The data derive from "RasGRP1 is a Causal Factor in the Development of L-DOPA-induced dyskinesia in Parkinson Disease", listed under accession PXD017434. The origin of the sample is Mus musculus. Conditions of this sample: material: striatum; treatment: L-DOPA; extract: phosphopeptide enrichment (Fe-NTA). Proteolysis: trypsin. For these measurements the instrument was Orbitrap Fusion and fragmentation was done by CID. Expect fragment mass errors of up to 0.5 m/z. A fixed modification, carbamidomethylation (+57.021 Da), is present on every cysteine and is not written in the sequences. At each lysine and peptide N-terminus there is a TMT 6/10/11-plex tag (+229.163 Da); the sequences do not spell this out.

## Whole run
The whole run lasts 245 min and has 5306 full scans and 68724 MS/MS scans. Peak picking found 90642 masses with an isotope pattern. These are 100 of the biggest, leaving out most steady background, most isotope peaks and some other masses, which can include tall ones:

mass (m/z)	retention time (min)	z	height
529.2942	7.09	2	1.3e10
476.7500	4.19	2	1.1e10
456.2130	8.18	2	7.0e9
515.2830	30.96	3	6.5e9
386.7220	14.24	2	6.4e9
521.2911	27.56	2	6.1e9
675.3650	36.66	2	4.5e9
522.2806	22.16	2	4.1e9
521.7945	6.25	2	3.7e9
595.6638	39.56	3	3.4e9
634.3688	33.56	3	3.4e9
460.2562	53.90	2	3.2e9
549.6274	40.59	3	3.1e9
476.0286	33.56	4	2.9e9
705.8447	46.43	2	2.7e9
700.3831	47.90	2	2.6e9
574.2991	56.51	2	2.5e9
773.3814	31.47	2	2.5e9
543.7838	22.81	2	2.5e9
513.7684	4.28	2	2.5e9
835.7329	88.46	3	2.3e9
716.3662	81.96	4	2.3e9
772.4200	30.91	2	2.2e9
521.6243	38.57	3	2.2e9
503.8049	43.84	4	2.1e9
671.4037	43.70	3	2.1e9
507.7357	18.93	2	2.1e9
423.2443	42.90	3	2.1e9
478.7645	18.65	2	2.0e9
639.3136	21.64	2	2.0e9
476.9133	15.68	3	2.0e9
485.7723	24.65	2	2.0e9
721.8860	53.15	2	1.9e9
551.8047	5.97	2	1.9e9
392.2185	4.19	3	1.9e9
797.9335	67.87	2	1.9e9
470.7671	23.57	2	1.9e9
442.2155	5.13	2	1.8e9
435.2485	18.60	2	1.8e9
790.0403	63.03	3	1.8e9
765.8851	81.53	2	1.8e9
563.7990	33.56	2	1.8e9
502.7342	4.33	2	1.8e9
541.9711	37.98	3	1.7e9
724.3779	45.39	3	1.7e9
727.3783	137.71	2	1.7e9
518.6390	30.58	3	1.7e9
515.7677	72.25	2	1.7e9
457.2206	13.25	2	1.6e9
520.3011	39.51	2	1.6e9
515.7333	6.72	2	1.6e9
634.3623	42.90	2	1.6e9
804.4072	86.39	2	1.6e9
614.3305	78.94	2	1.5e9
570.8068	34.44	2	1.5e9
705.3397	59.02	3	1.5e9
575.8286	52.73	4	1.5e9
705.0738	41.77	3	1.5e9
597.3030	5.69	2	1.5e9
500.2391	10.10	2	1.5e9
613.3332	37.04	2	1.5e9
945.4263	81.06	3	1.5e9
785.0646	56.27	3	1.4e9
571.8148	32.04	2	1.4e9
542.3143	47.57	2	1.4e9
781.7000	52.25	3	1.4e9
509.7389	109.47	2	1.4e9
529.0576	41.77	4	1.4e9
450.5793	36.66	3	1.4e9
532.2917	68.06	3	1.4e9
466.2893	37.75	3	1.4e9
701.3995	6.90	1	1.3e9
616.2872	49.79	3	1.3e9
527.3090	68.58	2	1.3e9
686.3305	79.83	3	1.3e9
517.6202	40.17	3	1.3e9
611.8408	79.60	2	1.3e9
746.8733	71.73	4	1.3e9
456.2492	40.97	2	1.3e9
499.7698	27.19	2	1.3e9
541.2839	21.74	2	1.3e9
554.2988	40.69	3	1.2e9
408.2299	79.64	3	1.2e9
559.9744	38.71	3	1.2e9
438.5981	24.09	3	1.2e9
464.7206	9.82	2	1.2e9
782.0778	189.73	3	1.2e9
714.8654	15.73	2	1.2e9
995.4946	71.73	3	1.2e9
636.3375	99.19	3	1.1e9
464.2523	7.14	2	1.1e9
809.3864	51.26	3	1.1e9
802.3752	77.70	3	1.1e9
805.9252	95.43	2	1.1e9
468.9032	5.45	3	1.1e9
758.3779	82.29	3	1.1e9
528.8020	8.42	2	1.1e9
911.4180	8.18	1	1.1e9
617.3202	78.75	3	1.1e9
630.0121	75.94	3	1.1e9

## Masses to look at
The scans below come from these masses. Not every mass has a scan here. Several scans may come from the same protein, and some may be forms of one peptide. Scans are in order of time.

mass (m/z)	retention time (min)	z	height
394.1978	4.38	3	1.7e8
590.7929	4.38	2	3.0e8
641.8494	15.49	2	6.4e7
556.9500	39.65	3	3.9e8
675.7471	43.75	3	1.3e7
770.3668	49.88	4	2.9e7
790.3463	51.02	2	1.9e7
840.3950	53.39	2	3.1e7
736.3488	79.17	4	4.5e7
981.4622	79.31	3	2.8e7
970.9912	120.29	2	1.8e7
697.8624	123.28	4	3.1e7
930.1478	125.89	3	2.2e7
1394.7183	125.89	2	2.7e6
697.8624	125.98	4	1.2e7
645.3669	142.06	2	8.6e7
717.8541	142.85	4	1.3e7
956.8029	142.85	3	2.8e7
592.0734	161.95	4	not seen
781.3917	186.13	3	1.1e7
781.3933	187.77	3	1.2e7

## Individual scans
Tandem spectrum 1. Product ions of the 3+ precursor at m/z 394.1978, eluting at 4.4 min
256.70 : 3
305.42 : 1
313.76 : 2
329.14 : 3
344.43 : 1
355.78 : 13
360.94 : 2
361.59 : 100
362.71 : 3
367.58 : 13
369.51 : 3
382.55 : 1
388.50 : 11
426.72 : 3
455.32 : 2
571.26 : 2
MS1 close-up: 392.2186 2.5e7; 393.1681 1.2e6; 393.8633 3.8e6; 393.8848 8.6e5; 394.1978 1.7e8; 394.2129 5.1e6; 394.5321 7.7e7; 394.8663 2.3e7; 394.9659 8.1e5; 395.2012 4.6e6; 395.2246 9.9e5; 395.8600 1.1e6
Assigned peaks:
- y3 +GPR, 329.14
- y5 +NQ, 571.26
- y6++ +S[+79.9663], 369.51
- b5++, 426.72
- b3-H3PO4++, 256.70
- b4-H3PO4++, 313.76
- prec-H3PO4+++, 361.59
- prec-H2O+++, 388.50
Call: RGS[+79.9663]NQGPR
Assignment confidence: very strong, 99%
Source protein: Metabotropic glycine receptor (Gpr158, Q8C419)

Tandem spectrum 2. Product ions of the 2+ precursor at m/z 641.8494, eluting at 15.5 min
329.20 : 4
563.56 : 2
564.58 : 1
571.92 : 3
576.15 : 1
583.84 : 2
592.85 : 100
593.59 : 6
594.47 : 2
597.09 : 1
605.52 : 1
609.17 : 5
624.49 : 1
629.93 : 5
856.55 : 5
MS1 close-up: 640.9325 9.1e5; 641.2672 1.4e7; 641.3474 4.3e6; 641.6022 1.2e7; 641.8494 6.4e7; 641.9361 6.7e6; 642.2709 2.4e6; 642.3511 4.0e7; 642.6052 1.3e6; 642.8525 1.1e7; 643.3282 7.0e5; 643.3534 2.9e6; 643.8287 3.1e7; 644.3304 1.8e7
Assigned peaks:
- y3 +PGR, 329.20
- b4-H3PO4, 856.55
- prec-H3PO4++, 592.85
Call: EKAS[+79.9663]PGR
Assignment confidence: weak, 60%
Close rivals: something else [weak, 40%]
Source protein: Huntingtin (Htt, P42859), if the peptide is right

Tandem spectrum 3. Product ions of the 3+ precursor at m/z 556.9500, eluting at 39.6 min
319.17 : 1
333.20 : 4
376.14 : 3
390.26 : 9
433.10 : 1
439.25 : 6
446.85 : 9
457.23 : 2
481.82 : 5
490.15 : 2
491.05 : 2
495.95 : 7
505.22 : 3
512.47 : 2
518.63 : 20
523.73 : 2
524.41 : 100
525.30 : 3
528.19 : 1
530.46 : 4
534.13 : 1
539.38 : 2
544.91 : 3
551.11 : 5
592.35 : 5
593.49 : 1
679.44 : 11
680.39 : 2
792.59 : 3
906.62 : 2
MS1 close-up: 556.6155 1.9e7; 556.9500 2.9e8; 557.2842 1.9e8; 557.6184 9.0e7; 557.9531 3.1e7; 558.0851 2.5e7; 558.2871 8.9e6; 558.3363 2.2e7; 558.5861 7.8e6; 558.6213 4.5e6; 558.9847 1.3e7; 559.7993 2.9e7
Assigned peaks:
- y1 +K, 376.14
- y2 +E, 505.22
- y3 +S, 592.35
- y4 +S, 679.44
- y5 +L, 792.59
- y6 +N, 906.62
- b6++, 439.25
- b7++ +L, 495.95
- b8++ +S, 539.38
- b3-H3PO4, 457.23
- b5-H3PO4++, 333.20
- b6-H3PO4++, 390.26
- b7-H3PO4++, 446.85
- b8-H2O++, 530.46
- prec-H3PO4+++, 524.41
- prec-H2O+++, 551.11
- y3 isotope, 593.49
- y4 isotope, 680.39
Call: S[+79.9663]ASAHNLSSEK
Assignment confidence: weak, 55%
Close rivals: SAS[+79.9663]AHNLSSEK [weak, 45%]
Source protein: Metabotropic glycine receptor (Gpr158, Q8C419)

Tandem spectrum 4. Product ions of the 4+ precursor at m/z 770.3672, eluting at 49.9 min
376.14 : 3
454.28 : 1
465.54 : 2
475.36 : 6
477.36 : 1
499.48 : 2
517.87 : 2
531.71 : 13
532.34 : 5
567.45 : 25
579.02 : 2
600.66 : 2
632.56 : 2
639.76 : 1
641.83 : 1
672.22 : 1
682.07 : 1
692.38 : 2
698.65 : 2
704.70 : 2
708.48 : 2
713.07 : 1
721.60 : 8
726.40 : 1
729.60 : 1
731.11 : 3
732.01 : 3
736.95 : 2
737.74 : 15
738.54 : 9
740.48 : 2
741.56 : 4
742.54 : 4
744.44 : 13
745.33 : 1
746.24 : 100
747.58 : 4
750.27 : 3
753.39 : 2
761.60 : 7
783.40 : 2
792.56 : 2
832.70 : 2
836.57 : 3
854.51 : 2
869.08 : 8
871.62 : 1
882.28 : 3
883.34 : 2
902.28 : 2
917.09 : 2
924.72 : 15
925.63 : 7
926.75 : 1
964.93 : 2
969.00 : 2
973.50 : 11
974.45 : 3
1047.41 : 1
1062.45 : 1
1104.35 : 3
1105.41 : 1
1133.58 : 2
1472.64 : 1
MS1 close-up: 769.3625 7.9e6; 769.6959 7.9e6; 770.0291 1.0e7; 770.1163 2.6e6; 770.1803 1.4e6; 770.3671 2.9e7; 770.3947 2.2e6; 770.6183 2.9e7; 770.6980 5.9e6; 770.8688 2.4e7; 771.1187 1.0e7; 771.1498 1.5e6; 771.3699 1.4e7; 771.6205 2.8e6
Assigned peaks:
- y1 +K, 376.14
- y2 +V, 475.36
- y5 +PGD, 744.44
- y13++, 832.70
- y16++ +PGQ, 973.50
- b4, 753.39
- b5 +T, 854.51
- b7++ +AH, 531.71
- b8 +A, 1133.58
- b8++, 567.45
- b14++, 882.28
- y16-H3PO4++ or y15++, 924.72
- prec-H3PO4++++, 746.24
- y5 isotope, 745.33
Call: HQEETAHAPGQPLHCSTGS[+79.9663]PGDVK
Assignment confidence: moderate, 75%
Close rivals: HQEETAHAPGQPLHCS[+79.9663]TGSPGDVK [very weak, 15%]; HQEETAHAPGQPLHCST[+79.9663]GSPGDVK [very weak, 10%]
Source protein: Sickle tail protein (Skt, A2AQ25)

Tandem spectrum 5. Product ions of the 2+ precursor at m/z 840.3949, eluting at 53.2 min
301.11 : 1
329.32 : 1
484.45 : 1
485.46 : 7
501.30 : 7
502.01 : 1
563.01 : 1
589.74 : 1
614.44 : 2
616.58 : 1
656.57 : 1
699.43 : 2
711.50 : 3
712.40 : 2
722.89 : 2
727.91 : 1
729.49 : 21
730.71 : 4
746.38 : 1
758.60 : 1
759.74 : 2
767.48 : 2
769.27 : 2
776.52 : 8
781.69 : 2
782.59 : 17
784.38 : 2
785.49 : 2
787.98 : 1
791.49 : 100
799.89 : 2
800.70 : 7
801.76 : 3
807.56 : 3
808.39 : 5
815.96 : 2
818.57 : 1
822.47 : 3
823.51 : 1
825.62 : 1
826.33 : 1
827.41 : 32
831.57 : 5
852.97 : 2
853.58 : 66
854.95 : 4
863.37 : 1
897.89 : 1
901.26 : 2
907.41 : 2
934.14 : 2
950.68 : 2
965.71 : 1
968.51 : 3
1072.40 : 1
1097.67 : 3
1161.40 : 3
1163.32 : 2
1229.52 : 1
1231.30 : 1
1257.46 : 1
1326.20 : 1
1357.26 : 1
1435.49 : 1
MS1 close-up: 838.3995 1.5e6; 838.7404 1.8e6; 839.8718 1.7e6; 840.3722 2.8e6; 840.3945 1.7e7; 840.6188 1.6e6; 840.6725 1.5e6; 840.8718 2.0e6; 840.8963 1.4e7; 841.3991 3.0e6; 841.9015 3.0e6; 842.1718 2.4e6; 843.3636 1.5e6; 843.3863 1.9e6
Assigned peaks:
- y4, 501.30
- y8, 853.58
- y9 +D, 968.51
- y10 +E, 1097.67
- b4, 712.40
- b5 +D, 827.41
- b3-H3PO4, 485.46
- b4-H3PO4, 614.44
- b5-H3PO4, 729.49
- prec-H3PO4++, 791.49
- prec-H2O++, 831.57
Call: VSS[+79.9663]EDPGPTPQTR
Assignment confidence: moderate, 65%
Close rivals: VS[+79.9663]SEDPGPTPQTR [very weak, 30%]
Source protein: Sickle tail protein (Skt, A2AQ25)

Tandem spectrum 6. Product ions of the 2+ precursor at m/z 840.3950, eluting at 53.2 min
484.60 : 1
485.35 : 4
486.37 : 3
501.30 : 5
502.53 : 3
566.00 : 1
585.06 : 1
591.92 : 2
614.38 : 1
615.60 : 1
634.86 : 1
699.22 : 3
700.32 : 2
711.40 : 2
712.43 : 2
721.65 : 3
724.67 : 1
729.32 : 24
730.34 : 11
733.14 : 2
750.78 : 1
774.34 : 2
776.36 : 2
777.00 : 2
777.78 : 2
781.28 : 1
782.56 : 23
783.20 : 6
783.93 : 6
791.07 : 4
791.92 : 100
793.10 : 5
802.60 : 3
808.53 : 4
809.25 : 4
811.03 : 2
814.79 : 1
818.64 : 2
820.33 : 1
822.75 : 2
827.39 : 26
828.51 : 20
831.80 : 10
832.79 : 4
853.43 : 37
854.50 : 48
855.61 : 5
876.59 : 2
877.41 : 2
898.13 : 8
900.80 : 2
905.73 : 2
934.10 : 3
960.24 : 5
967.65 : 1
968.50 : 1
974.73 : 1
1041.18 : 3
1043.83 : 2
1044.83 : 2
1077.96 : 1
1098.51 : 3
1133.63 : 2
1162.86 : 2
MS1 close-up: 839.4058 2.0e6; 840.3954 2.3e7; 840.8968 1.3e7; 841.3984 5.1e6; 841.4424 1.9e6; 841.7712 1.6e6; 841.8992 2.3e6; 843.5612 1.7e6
Assigned peaks:
- y4, 501.30
- y8, 853.43
- b4, 712.43
- b5 +D, 827.39
- b3-H3PO4, 485.35
- b4-H3PO4, 614.38
- b5-H3PO4, 729.32
- b5-H2O, 809.25
- b5-H3PO4 isotope, 730.34
Call: VSS[+79.9663]EDPGPTPQTR
Assignment confidence: weak, 55%
Close rivals: VS[+79.9663]SEDPGPTPQTR [very weak, 35%]
Source protein: Sickle tail protein (Skt, A2AQ25)

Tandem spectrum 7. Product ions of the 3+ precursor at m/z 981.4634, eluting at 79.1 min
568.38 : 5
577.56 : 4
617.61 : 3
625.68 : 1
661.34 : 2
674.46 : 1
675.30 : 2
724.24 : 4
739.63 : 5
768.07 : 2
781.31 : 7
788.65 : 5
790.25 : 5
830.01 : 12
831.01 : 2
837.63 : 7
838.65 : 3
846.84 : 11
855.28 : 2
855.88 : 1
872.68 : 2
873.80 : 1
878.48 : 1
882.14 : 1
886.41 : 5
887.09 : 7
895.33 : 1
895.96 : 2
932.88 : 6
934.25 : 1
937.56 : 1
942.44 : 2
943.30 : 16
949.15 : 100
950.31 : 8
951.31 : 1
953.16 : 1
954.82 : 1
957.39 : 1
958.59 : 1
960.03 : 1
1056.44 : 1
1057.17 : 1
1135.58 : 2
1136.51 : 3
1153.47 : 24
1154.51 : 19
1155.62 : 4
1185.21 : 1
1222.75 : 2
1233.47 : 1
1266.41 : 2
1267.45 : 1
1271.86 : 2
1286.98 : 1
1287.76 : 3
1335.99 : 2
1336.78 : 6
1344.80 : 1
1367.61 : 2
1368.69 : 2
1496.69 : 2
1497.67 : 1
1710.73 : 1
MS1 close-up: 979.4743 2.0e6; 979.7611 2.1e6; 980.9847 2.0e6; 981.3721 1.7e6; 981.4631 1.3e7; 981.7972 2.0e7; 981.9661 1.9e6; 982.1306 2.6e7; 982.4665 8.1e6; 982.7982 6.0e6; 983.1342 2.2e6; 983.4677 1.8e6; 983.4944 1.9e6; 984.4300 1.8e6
Assigned peaks:
- y10, 1153.47
- y10++, 577.56
- b3 +KYS, 837.63
- b6++ +NS[+79.9663]D, 617.61
- b9++ +NVE, 788.65
- y6-NH3, 781.31
- y10-NH3, 1136.51
- b9-H3PO4++, 739.63
- b10-H3PO4++, 790.25
- b10-H2O++, 830.01
- b11-H2O++, 886.41
- prec-H3PO4+++, 949.15
- b3 isotope, 838.65
- y10 isotope, 1154.51
Call: KYSNS[+79.9663]DNVETIPNSGHMEEPR
Assignment confidence: moderate, 75%
Close rivals: KYS[+79.9663]NSDNVETIPNSGHMEEPR [very weak, 25%]
Source protein: Metabotropic glycine receptor (Gpr158, Q8C419)

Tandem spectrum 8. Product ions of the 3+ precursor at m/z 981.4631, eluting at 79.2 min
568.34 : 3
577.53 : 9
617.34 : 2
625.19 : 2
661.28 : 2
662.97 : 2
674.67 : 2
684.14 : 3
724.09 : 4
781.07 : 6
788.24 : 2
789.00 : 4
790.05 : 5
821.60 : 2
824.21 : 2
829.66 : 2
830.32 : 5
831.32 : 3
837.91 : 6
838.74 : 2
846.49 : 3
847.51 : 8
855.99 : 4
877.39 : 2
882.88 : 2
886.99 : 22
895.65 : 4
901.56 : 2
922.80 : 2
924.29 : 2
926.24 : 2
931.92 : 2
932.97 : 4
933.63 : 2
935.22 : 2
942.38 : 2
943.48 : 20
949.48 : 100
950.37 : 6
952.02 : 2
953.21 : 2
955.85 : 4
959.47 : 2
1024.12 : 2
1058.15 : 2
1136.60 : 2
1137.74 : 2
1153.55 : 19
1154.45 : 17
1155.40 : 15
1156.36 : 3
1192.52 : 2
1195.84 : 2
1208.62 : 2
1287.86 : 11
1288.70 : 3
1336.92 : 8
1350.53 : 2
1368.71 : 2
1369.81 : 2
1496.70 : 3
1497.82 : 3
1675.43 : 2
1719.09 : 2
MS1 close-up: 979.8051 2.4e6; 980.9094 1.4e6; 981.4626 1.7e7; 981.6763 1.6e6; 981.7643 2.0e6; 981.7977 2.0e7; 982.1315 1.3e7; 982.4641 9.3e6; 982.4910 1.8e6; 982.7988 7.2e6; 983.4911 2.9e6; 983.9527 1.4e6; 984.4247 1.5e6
Assigned peaks:
- y5, 661.28
- y10, 1153.55
- y10++, 577.53
- y13 +ETI, 1496.70
- b6++, 617.34
- b8++ +NV, 724.09
- b4-H3PO4, 933.63
- b13-H3PO4++, 952.02
- y10 isotope, 1154.45
- y13 isotope, 1497.82
Call: KYS[+79.9663]NSDNVETIPNSGHMEEPR
Assignment confidence: moderate, 75%
Close rivals: KYSNS[+79.9663]DNVETIPNSGHMEEPR [very weak, 25%]
Source protein: Metabotropic glycine receptor (Gpr158, Q8C419)

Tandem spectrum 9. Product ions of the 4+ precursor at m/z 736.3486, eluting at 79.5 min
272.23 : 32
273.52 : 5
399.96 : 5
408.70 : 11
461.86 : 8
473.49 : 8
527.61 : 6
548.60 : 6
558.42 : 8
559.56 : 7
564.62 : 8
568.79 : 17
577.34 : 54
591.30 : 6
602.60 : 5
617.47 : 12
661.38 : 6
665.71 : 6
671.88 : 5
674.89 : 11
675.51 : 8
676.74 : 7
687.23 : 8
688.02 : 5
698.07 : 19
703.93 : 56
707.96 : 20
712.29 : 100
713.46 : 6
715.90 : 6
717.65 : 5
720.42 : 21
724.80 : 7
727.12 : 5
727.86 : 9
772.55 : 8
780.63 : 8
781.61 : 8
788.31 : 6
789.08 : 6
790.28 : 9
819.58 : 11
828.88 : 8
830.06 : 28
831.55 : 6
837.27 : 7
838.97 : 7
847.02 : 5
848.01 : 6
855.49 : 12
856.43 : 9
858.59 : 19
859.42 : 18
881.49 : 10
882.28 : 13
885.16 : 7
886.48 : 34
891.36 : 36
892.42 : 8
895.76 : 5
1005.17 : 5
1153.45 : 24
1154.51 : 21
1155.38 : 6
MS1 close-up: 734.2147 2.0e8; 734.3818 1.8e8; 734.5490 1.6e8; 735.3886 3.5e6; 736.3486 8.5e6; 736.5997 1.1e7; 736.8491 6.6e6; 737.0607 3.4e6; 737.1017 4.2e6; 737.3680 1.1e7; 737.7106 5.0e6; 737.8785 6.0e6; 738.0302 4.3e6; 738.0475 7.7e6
Assigned peaks:
- y2 +PR, 272.23
- y5 +MEE, 661.38
- y6++ +H, 399.96
- y10, 1153.45
- y10++, 577.34
- b6++, 617.47
- b10++, 838.97
- b19+++, 891.36
- b3-H3PO4, 819.58
- b10-H2O++, 830.06
- b11-H2O++, 886.48
- y7 or y15++, 855.49
- prec-H3PO4++++, 712.29
- y10 isotope, 1154.51
Call: KYS[+79.9663]NSDNVETIPNSGHMEEPR
Assignment confidence: weak, 45%
Close rivals: KYSNS[+79.9663]DNVETIPNSGHMEEPR [weak, 45%]; KY[+79.9663]SNSDNVETIPNSGHMEEPR [very weak, 5%]
Source protein: Metabotropic glycine receptor (Gpr158, Q8C419)

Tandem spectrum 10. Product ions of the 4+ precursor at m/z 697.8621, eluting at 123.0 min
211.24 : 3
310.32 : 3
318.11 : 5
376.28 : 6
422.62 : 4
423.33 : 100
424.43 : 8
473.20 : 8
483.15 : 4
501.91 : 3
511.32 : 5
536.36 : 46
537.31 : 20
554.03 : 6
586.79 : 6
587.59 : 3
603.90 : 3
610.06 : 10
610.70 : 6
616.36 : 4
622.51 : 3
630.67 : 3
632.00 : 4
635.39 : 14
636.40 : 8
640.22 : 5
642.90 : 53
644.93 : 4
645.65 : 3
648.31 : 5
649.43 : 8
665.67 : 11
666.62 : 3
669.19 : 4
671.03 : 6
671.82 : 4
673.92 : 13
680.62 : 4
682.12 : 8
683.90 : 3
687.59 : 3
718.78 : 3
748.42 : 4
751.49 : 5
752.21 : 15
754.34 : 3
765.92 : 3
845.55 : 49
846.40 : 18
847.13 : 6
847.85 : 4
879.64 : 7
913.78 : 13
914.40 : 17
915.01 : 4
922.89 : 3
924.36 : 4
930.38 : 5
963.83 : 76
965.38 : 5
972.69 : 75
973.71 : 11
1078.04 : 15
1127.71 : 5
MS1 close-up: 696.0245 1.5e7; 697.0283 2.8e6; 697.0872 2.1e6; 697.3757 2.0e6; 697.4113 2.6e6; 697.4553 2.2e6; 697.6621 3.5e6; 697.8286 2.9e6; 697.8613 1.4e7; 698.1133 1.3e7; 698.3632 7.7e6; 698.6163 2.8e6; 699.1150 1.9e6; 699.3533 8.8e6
Assigned peaks:
- y1 +K, 376.28
- y2 +C, 536.36
- y3 +V, 635.39
- y4 +L, 748.42
- y5 +P, 845.55
- y5++, 423.33
- y13++, 879.64
- b13++, 972.69
- y9-H3PO4++, 622.51
- b13-H2O++, 963.83
- y2 isotope, 537.31
- y3 isotope, 636.40
- y5 isotope, 846.40
Call: LKEDSEAESTES[+79.9663]VPLVCK
Assignment confidence: weak, 45%
Close rivals: LKEDSEAEST[+79.9663]ESVPLVCK [very weak, 30%]; LKEDSEAES[+79.9663]TESVPLVCK [very weak, 15%]; LKEDS[+79.9663]EAESTESVPLVCK [very weak, 5%]
Source protein: Metabotropic glycine receptor (Gpr158, Q8C419)

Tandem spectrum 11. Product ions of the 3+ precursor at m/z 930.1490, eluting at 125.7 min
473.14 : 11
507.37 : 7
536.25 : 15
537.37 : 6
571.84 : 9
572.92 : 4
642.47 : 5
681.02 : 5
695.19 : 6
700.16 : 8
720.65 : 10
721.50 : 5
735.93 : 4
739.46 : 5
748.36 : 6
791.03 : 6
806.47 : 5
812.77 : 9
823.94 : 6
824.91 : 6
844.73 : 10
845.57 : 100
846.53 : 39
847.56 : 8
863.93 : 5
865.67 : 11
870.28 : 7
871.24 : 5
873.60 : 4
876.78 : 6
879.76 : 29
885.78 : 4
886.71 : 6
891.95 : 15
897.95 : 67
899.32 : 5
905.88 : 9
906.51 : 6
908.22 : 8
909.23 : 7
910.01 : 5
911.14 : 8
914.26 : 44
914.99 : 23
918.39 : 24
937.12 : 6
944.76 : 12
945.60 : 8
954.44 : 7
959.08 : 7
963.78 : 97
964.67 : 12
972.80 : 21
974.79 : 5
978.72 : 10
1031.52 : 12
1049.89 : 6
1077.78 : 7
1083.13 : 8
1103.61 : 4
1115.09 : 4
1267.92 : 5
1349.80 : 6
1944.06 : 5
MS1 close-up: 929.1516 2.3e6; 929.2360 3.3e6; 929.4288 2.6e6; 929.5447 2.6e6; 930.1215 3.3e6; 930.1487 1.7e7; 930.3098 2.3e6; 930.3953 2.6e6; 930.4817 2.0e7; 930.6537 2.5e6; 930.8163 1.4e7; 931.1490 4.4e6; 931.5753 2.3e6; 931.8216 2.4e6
Assigned peaks:
- y2 +CK, 536.25
- y4 +LV, 748.36
- y5 +P, 845.57
- y7 +SV, 1031.52
- y11++, 739.46
- b8++, 720.65
- b11++ +STE, 879.76
- b13 +SV, 1944.06
- b13++, 972.80
- b15++ +PL, 1077.78
- b5-H3PO4++, 507.37
- b6-H3PO4++, 571.84
- b13-H2O++, 963.78
- b4++ or y6++, 473.14
- b12-H2O++ or y14-H2O++, 914.26
- y6 or b4, 944.76
- prec-H3PO4+++, 897.95
- y2 isotope, 537.37
- y5 isotope, 846.53
Call: LKEDS[+79.9663]EAESTESVPLVCK
Assignment confidence: strong, 90%
Close rivals: LKEDSEAESTES[+79.9663]VPLVCK [very weak, 5%]
Source protein: Metabotropic glycine receptor (Gpr158, Q8C419)

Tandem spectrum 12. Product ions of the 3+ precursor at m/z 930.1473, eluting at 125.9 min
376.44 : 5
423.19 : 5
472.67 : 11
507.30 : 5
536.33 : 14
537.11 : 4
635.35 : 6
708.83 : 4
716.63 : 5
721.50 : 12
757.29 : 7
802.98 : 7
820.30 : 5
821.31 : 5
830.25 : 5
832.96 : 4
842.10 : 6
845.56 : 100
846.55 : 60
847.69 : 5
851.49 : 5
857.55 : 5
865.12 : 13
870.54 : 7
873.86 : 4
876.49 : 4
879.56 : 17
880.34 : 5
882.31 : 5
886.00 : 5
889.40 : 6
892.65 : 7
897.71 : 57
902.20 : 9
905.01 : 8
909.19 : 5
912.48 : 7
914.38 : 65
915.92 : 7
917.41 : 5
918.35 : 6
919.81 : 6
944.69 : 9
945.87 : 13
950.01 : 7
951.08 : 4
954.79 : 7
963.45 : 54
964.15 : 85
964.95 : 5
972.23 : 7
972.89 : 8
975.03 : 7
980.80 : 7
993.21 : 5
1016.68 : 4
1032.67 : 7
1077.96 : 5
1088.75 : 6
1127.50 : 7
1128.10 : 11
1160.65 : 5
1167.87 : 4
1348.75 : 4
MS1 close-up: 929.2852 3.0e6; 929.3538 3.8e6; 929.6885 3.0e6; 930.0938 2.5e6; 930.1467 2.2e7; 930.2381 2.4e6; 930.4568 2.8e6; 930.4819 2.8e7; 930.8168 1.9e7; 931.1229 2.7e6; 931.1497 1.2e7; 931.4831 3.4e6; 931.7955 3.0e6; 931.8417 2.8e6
Same precursor as scan 11 and at about the same time. Shared peaks include scan 11's b11++, b13++, y2 and y5.
Assigned peaks:
- y1 +K, 376.44
- y2 +C, 536.33
- y3 +V, 635.35
- y5 +PL, 845.56
- y8 +ESV, 1160.65
- y10 +ST, 1348.75
- b11++, 879.56
- b13++ +SV, 972.89
- b13-H2O++, 963.45
- b4++ or y6++, 472.67
- y6 or b4, 944.69
- prec-H3PO4+++, 897.71
- y5 isotope, 846.55
Call: LKEDS[+79.9663]EAESTESVPLVCK
Assignment confidence: strong, 90%
Close rivals: LKEDSEAESTES[+79.9663]VPLVCK [very weak, 5%]
Source protein: Metabotropic glycine receptor (Gpr158, Q8C419)

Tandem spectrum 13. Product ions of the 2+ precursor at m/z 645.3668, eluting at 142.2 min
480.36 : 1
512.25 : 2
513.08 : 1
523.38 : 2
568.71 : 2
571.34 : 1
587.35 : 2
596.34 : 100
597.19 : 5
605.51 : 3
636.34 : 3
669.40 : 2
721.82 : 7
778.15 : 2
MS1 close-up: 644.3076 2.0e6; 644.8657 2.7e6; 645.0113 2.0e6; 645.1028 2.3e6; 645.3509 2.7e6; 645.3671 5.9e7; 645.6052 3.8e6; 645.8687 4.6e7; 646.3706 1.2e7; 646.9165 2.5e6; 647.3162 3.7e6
Assigned peaks:
- y2 +FK, 523.38
- b5-H3PO4, 669.40
- prec-H3PO4++, 596.34
Call: IS[+79.9663]SGLFK
Assignment confidence: weak, 45%
Close rivals: ISS[+79.9663]GLFK [weak, 40%]
Source protein: Meiosis-specific protein MEI4 (Mei4, Q8BRM6)

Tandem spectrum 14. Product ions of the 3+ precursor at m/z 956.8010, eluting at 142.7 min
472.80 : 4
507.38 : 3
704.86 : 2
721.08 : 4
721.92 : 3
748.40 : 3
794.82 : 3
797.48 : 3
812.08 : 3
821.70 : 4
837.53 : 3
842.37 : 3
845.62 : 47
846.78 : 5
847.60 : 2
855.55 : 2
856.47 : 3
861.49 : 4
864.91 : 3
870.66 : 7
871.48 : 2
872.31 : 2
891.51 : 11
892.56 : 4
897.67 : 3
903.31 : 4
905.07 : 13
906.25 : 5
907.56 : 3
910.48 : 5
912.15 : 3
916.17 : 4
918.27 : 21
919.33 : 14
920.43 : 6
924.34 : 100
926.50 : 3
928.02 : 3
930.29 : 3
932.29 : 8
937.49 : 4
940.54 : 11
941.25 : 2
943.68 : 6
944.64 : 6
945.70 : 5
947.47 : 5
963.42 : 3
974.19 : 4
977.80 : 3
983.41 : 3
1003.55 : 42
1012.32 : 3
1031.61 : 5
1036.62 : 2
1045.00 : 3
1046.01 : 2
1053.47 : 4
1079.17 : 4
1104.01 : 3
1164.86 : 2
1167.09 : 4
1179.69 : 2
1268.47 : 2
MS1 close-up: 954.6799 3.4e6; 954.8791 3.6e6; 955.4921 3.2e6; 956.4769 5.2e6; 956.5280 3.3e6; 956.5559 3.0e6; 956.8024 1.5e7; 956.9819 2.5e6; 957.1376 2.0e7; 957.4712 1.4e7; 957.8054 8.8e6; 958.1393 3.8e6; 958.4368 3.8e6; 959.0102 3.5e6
Compared with scan 11, this peptide measures about 79.96 Da heavier. Shared peaks include that scan's y4, y5 and y7.
Assigned peaks:
- y4, 748.40
- y5 +P, 845.62
- y7 +SV, 1031.61
- b13-H2O++, 1003.55
- prec-H3PO4+++, 924.34
- y5 isotope, 846.78
Call: LKEDS[+79.9663]EAES[+79.9663]TESVPLVCK
Assignment confidence: weak, 55%
Close rivals: LKEDS[+79.9663]EAEST[+79.9663]ESVPLVCK [very weak, 30%]; something else [very weak, 15%]
Source protein: Metabotropic glycine receptor (Gpr158, Q8C419)

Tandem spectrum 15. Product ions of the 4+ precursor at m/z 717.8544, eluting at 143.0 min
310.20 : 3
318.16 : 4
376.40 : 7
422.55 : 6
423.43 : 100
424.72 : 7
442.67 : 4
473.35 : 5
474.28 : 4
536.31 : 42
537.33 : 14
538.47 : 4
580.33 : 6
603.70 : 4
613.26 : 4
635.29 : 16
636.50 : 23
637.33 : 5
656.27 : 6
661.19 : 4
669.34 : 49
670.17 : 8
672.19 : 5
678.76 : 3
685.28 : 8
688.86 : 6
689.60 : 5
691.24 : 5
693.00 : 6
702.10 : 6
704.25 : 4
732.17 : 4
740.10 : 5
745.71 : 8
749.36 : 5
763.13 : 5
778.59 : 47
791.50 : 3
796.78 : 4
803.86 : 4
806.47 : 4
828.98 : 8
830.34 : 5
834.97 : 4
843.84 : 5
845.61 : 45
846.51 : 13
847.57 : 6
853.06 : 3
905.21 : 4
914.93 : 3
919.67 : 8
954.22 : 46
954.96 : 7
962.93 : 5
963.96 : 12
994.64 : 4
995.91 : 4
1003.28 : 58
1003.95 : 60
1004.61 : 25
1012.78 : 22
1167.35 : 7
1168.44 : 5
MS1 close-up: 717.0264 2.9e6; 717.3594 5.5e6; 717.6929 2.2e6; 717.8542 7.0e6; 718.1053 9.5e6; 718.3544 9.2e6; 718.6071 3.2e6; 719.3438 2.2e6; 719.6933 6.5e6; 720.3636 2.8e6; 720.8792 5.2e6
Assigned peaks:
- y1 +K, 376.40
- y2 +C, 536.31
- y3 +V, 635.29
- y5 +PL, 845.61
- y5++, 423.43
- b11++, 919.67
- b13++ +SV, 1012.78
- b8-H3PO4++, 672.19
- b13-H3PO4++, 963.96
- b12-H2O++ or y14-H2O++, 954.22
- y2 isotope, 537.33
- y5 isotope, 846.51
Call: LKEDS[+79.9663]EAES[+79.9663]TESVPLVCK
Assignment confidence: very weak, 35%
Close rivals: LKEDSEAES[+79.9663]TES[+79.9663]VPLVCK [very weak, 20%]; LKEDS[+79.9663]EAEST[+79.9663]ESVPLVCK [very weak, 15%]; LKEDS[+79.9663]EAESTES[+79.9663]VPLVCK [very weak, 15%]; something else [very weak, 15%]
Source protein: Metabotropic glycine receptor (Gpr158, Q8C419)

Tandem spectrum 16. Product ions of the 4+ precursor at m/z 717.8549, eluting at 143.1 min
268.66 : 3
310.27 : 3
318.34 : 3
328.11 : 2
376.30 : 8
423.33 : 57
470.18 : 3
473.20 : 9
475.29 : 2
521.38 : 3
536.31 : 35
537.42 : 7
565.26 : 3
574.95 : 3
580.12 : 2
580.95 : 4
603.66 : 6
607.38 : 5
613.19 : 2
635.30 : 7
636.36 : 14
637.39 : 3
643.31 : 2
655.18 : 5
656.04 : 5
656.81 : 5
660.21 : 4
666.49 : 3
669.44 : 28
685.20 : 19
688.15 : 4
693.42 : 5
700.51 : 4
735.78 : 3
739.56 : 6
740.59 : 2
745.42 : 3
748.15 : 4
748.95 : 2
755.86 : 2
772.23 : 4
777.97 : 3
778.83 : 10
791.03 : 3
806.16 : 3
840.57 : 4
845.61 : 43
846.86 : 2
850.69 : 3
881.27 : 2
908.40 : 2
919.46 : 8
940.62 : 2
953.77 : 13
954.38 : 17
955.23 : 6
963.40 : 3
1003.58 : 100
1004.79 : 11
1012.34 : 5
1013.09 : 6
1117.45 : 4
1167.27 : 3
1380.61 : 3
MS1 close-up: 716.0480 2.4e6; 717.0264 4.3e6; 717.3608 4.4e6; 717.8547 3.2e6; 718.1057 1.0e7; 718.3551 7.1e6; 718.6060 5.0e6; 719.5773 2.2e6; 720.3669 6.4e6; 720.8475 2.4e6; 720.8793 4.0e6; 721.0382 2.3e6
Against scan 11, the neutral mass is about 79.97 Da heavier. Shared peaks include scan 11's y2 and y5. Shifted by that mass, divided by the ion's charge: scan 11's b11++ to 919.46.
Assigned peaks:
- y1 +K, 376.30
- y2 +C, 536.31
- y3 +V, 635.30
- y5 +PL, 845.61
- y5++, 423.33
- b2 +LK, 700.51
- b11++, 919.46
- b16++, 1167.27
- b7-H3PO4++, 607.38
- b13-H2O++, 1003.58
- b4++ or y6++, 473.20
- b12-H2O++ or y14-H2O++, 953.77
- y2 isotope, 537.42
Call: LKEDS[+79.9663]EAES[+79.9663]TESVPLVCK
Assignment confidence: moderate, 75%
Close rivals: LKEDS[+79.9663]EAEST[+79.9663]ESVPLVCK [very weak, 20%]
Source protein: Metabotropic glycine receptor (Gpr158, Q8C419)

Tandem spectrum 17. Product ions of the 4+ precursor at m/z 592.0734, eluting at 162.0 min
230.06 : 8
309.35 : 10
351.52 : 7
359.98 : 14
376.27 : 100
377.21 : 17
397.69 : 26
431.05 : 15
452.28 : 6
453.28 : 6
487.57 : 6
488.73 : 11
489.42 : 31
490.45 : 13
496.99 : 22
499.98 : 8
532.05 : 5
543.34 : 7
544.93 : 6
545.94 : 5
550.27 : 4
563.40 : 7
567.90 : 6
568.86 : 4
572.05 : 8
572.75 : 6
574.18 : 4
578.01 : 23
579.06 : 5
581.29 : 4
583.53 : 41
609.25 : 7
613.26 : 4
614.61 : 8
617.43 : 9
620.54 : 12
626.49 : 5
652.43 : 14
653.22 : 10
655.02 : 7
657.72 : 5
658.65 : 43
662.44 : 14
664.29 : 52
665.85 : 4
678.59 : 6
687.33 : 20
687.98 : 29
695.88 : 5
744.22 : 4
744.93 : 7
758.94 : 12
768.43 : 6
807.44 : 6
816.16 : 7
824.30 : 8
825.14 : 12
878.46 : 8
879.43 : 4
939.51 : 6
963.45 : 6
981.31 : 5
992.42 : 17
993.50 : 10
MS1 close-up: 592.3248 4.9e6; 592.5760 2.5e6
Assigned peaks:
- y1 +K, 376.27
- y2 +I, 489.42
- y3 +Q, 617.43
- y3++, 309.35
- y4++ +T, 359.98
- b3 +VS[+79.9663]L, 609.25
- b5 +PT, 807.44
- b6 +A, 878.46
- b7 +N, 992.42
- b10++ +PDV, 652.43
- b11++ +S, 695.88
- b14++ +SGI, 824.30
- b13-H2O++, 758.94
- y11++ or b11-H2O++, 687.33
- y1 isotope, 377.21
- y2 isotope, 490.45
- b6 isotope, 879.43
- b7 isotope, 993.50
Call: VS[+79.9663]LPTANPDVSSGITQIK
Assignment confidence: weak, 60%
Close rivals: VSLPT[+79.9663]ANPDVSSGITQIK [weak, 40%]
Source protein: Metabotropic glycine receptor (Gpr158, Q8C419)

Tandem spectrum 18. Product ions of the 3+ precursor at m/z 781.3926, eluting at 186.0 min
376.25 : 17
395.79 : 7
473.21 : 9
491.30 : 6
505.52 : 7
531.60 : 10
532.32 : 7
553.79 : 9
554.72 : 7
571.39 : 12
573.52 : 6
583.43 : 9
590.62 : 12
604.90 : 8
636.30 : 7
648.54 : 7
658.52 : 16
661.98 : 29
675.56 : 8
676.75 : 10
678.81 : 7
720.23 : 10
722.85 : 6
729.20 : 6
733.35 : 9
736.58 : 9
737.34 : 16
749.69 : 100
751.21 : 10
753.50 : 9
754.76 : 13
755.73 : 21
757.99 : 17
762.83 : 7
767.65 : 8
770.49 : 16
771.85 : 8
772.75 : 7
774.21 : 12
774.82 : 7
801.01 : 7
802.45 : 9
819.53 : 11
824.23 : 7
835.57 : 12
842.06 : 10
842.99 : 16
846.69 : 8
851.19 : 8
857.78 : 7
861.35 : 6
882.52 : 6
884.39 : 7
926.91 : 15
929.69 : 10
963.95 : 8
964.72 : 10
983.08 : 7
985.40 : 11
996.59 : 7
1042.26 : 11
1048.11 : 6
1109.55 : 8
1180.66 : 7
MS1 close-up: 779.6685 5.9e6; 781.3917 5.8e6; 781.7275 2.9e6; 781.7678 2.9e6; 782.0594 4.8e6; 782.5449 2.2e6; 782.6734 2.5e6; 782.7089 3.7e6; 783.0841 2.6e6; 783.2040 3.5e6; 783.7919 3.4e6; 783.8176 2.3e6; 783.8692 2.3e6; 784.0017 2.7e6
Assigned peaks:
- y5, 571.39
- y6 +S, 658.52
- y8 +S[+79.9663]C, 985.40
- y16++, 835.57
- b6, 802.45
- b15++, 842.99
- y12-H3PO4++, 573.52
- y20-H3PO4++, 964.72
Call: SGSIVELLAGGGSS[+79.9663]CSPVLSR
Assignment confidence: very weak, 25%
Close rivals: SGSIVELLAGGGSSCS[+79.9663]PVLSR [very weak, 25%]; SGS[+79.9663]IVELLAGGGSSCSPVLSR [very weak, 15%]; S[+79.9663]GSIVELLAGGGSSCSPVLSR [very weak, 10%]; something else [very weak, 25%]
Source protein: Huntingtin (Htt, P42859), if the peptide is right

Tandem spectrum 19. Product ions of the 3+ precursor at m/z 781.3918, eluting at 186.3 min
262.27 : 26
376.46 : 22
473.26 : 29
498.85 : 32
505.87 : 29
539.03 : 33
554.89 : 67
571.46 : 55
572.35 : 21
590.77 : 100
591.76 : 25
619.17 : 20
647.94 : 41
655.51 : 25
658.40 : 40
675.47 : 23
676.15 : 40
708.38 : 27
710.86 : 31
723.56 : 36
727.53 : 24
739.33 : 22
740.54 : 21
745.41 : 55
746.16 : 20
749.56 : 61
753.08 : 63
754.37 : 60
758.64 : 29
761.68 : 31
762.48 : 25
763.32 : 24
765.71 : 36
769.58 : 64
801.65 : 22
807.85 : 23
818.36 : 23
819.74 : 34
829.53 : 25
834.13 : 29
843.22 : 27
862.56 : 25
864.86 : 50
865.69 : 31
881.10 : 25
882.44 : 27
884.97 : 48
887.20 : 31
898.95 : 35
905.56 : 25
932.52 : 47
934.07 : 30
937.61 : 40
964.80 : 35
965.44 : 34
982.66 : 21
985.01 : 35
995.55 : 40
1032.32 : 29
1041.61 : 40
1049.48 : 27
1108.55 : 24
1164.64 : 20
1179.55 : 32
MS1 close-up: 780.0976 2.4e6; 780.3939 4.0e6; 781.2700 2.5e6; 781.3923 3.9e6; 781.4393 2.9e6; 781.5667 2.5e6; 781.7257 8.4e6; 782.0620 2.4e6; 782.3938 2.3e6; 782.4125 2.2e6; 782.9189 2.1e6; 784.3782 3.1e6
Assigned peaks:
- y2 +SR, 262.27
- y5 +PVL, 571.46
- y6 +S, 658.40
- y7 +C, 818.36
- y8 +S, 905.56
- y10 +GS, 1049.48
- b6, 882.44
- b7 +L, 995.55
- b8 +L, 1108.55
- b9 +A, 1179.55
- b10++ +G, 619.17
- b12++ +GG, 676.15
- b15++ +SSC, 843.22
- b5-H3PO4, 655.51
- b15-H2O++, 834.13
- y5 isotope, 572.35
Call: SGS[+79.9663]IVELLAGGGSSCSPVLSR
Assignment confidence: strong, 85%
Close rivals: S[+79.9663]GSIVELLAGGGSSCSPVLSR [very weak, 15%]
Source protein: Huntingtin (Htt, P42859)

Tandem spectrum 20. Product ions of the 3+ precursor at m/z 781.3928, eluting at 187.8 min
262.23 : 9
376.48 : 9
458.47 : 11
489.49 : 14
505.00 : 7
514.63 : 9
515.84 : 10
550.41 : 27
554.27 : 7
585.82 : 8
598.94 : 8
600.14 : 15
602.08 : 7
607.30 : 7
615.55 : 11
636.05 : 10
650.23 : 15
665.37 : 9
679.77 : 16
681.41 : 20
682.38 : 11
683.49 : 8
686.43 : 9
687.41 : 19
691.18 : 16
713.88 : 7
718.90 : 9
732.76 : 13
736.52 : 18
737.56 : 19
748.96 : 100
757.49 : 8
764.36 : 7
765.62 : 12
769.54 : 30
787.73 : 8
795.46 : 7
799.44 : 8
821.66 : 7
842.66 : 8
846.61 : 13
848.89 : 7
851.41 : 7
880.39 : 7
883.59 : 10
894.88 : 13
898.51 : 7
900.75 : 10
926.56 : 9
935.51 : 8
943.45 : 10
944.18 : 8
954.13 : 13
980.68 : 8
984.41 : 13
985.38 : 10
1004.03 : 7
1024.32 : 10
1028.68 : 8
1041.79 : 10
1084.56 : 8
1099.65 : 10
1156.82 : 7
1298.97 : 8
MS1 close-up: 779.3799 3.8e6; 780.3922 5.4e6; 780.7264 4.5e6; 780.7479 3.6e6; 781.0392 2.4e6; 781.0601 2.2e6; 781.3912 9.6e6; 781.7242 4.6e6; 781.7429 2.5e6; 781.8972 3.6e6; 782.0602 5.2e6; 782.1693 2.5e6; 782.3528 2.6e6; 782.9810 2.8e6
Assigned peaks:
- y2 +SR, 262.23
- y7, 898.51
- b8, 1028.68
- b9 +A, 1099.65
- b10 +G, 1156.82
- b11++ +G, 607.30
- b12++ +G, 636.05
- b13++ +S, 679.77
- b18++, 984.41
- b20++ +LS, 1084.56
- y5-NH3, 554.27
- y7-H2O, 880.39
- y14-H3PO4++, 665.37
- b14-H2O++, 713.88
- prec-H3PO4+++, 748.96
Call: SGSIVELLAGGGSSCS[+79.9663]PVLSR
Assignment confidence: moderate, 70%
Close rivals: SGSIVELLAGGGSSCSPVLS[+79.9663]R [very weak, 10%]; SGSIVELLAGGGSS[+79.9663]CSPVLSR [very weak, 5%]
Source protein: Huntingtin (Htt, P42859)

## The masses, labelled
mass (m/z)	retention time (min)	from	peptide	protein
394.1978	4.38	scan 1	RGS[+79.9663]NQGPR	Gpr158
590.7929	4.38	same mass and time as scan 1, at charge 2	RGS[+79.9663]NQGPR	Gpr158
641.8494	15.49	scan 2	EKAS[+79.9663]PGR (uncertain)	Htt, if the peptide is right
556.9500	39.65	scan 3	S[+79.9663]ASAHNLSSEK (site uncertain)	Gpr158
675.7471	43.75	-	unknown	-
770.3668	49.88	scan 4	HQEETAHAPGQPLHCSTGS[+79.9663]PGDVK (site uncertain)	Skt
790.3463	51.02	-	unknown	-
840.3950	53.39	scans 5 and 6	VSS[+79.9663]EDPGPTPQTR (site uncertain)	Skt
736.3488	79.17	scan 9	KYS[+79.9663]NSDNVETIPNSGHMEEPR (site uncertain)	Gpr158
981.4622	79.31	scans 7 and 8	KYSNS[+79.9663]DNVETIPNSGHMEEPR (site uncertain)	Gpr158
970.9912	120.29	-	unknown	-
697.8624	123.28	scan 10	LKEDSEAESTES[+79.9663]VPLVCK (site uncertain)	Gpr158
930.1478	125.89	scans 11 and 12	LKEDS[+79.9663]EAESTESVPLVCK (site uncertain)	Gpr158
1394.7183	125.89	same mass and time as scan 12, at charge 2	LKEDS[+79.9663]EAESTESVPLVCK (site uncertain)	Gpr158
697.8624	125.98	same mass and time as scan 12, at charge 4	LKEDS[+79.9663]EAESTESVPLVCK (site uncertain)	Gpr158
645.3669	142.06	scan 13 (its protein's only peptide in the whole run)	IS[+79.9663]SGLFK (site uncertain)	Mei4 (rests on one peptide)
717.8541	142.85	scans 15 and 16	LKEDS[+79.9663]EAES[+79.9663]TESVPLVCK (site uncertain)	Gpr158
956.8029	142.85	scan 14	LKEDS[+79.9663]EAES[+79.9663]TESVPLVCK (site uncertain)	Gpr158
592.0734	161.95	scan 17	VS[+79.9663]LPTANPDVSSGITQIK (site uncertain)	Gpr158
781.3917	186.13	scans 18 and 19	SGS[+79.9663]IVELLAGGGSSCSPVLSR (site uncertain)	Htt
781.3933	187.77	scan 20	SGSIVELLAGGGSSCS[+79.9663]PVLSR (site uncertain)	Htt

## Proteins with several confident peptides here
- Scans 1, 3, 7, 8, 9, 10, 11, 12, 14, 15, 16 and 17: 5 peptides of Metabotropic glycine receptor (Gpr158, Q8C419). These scans cover residues 237-244, 861-889, 942-962 and 975-992 of its 1200 residues.
- Scans 4, 5 and 6: 2 peptides of Sickle tail protein (Skt, A2AQ25). These scans cover residues 851-874 and 1085-1097 of its 1946 residues.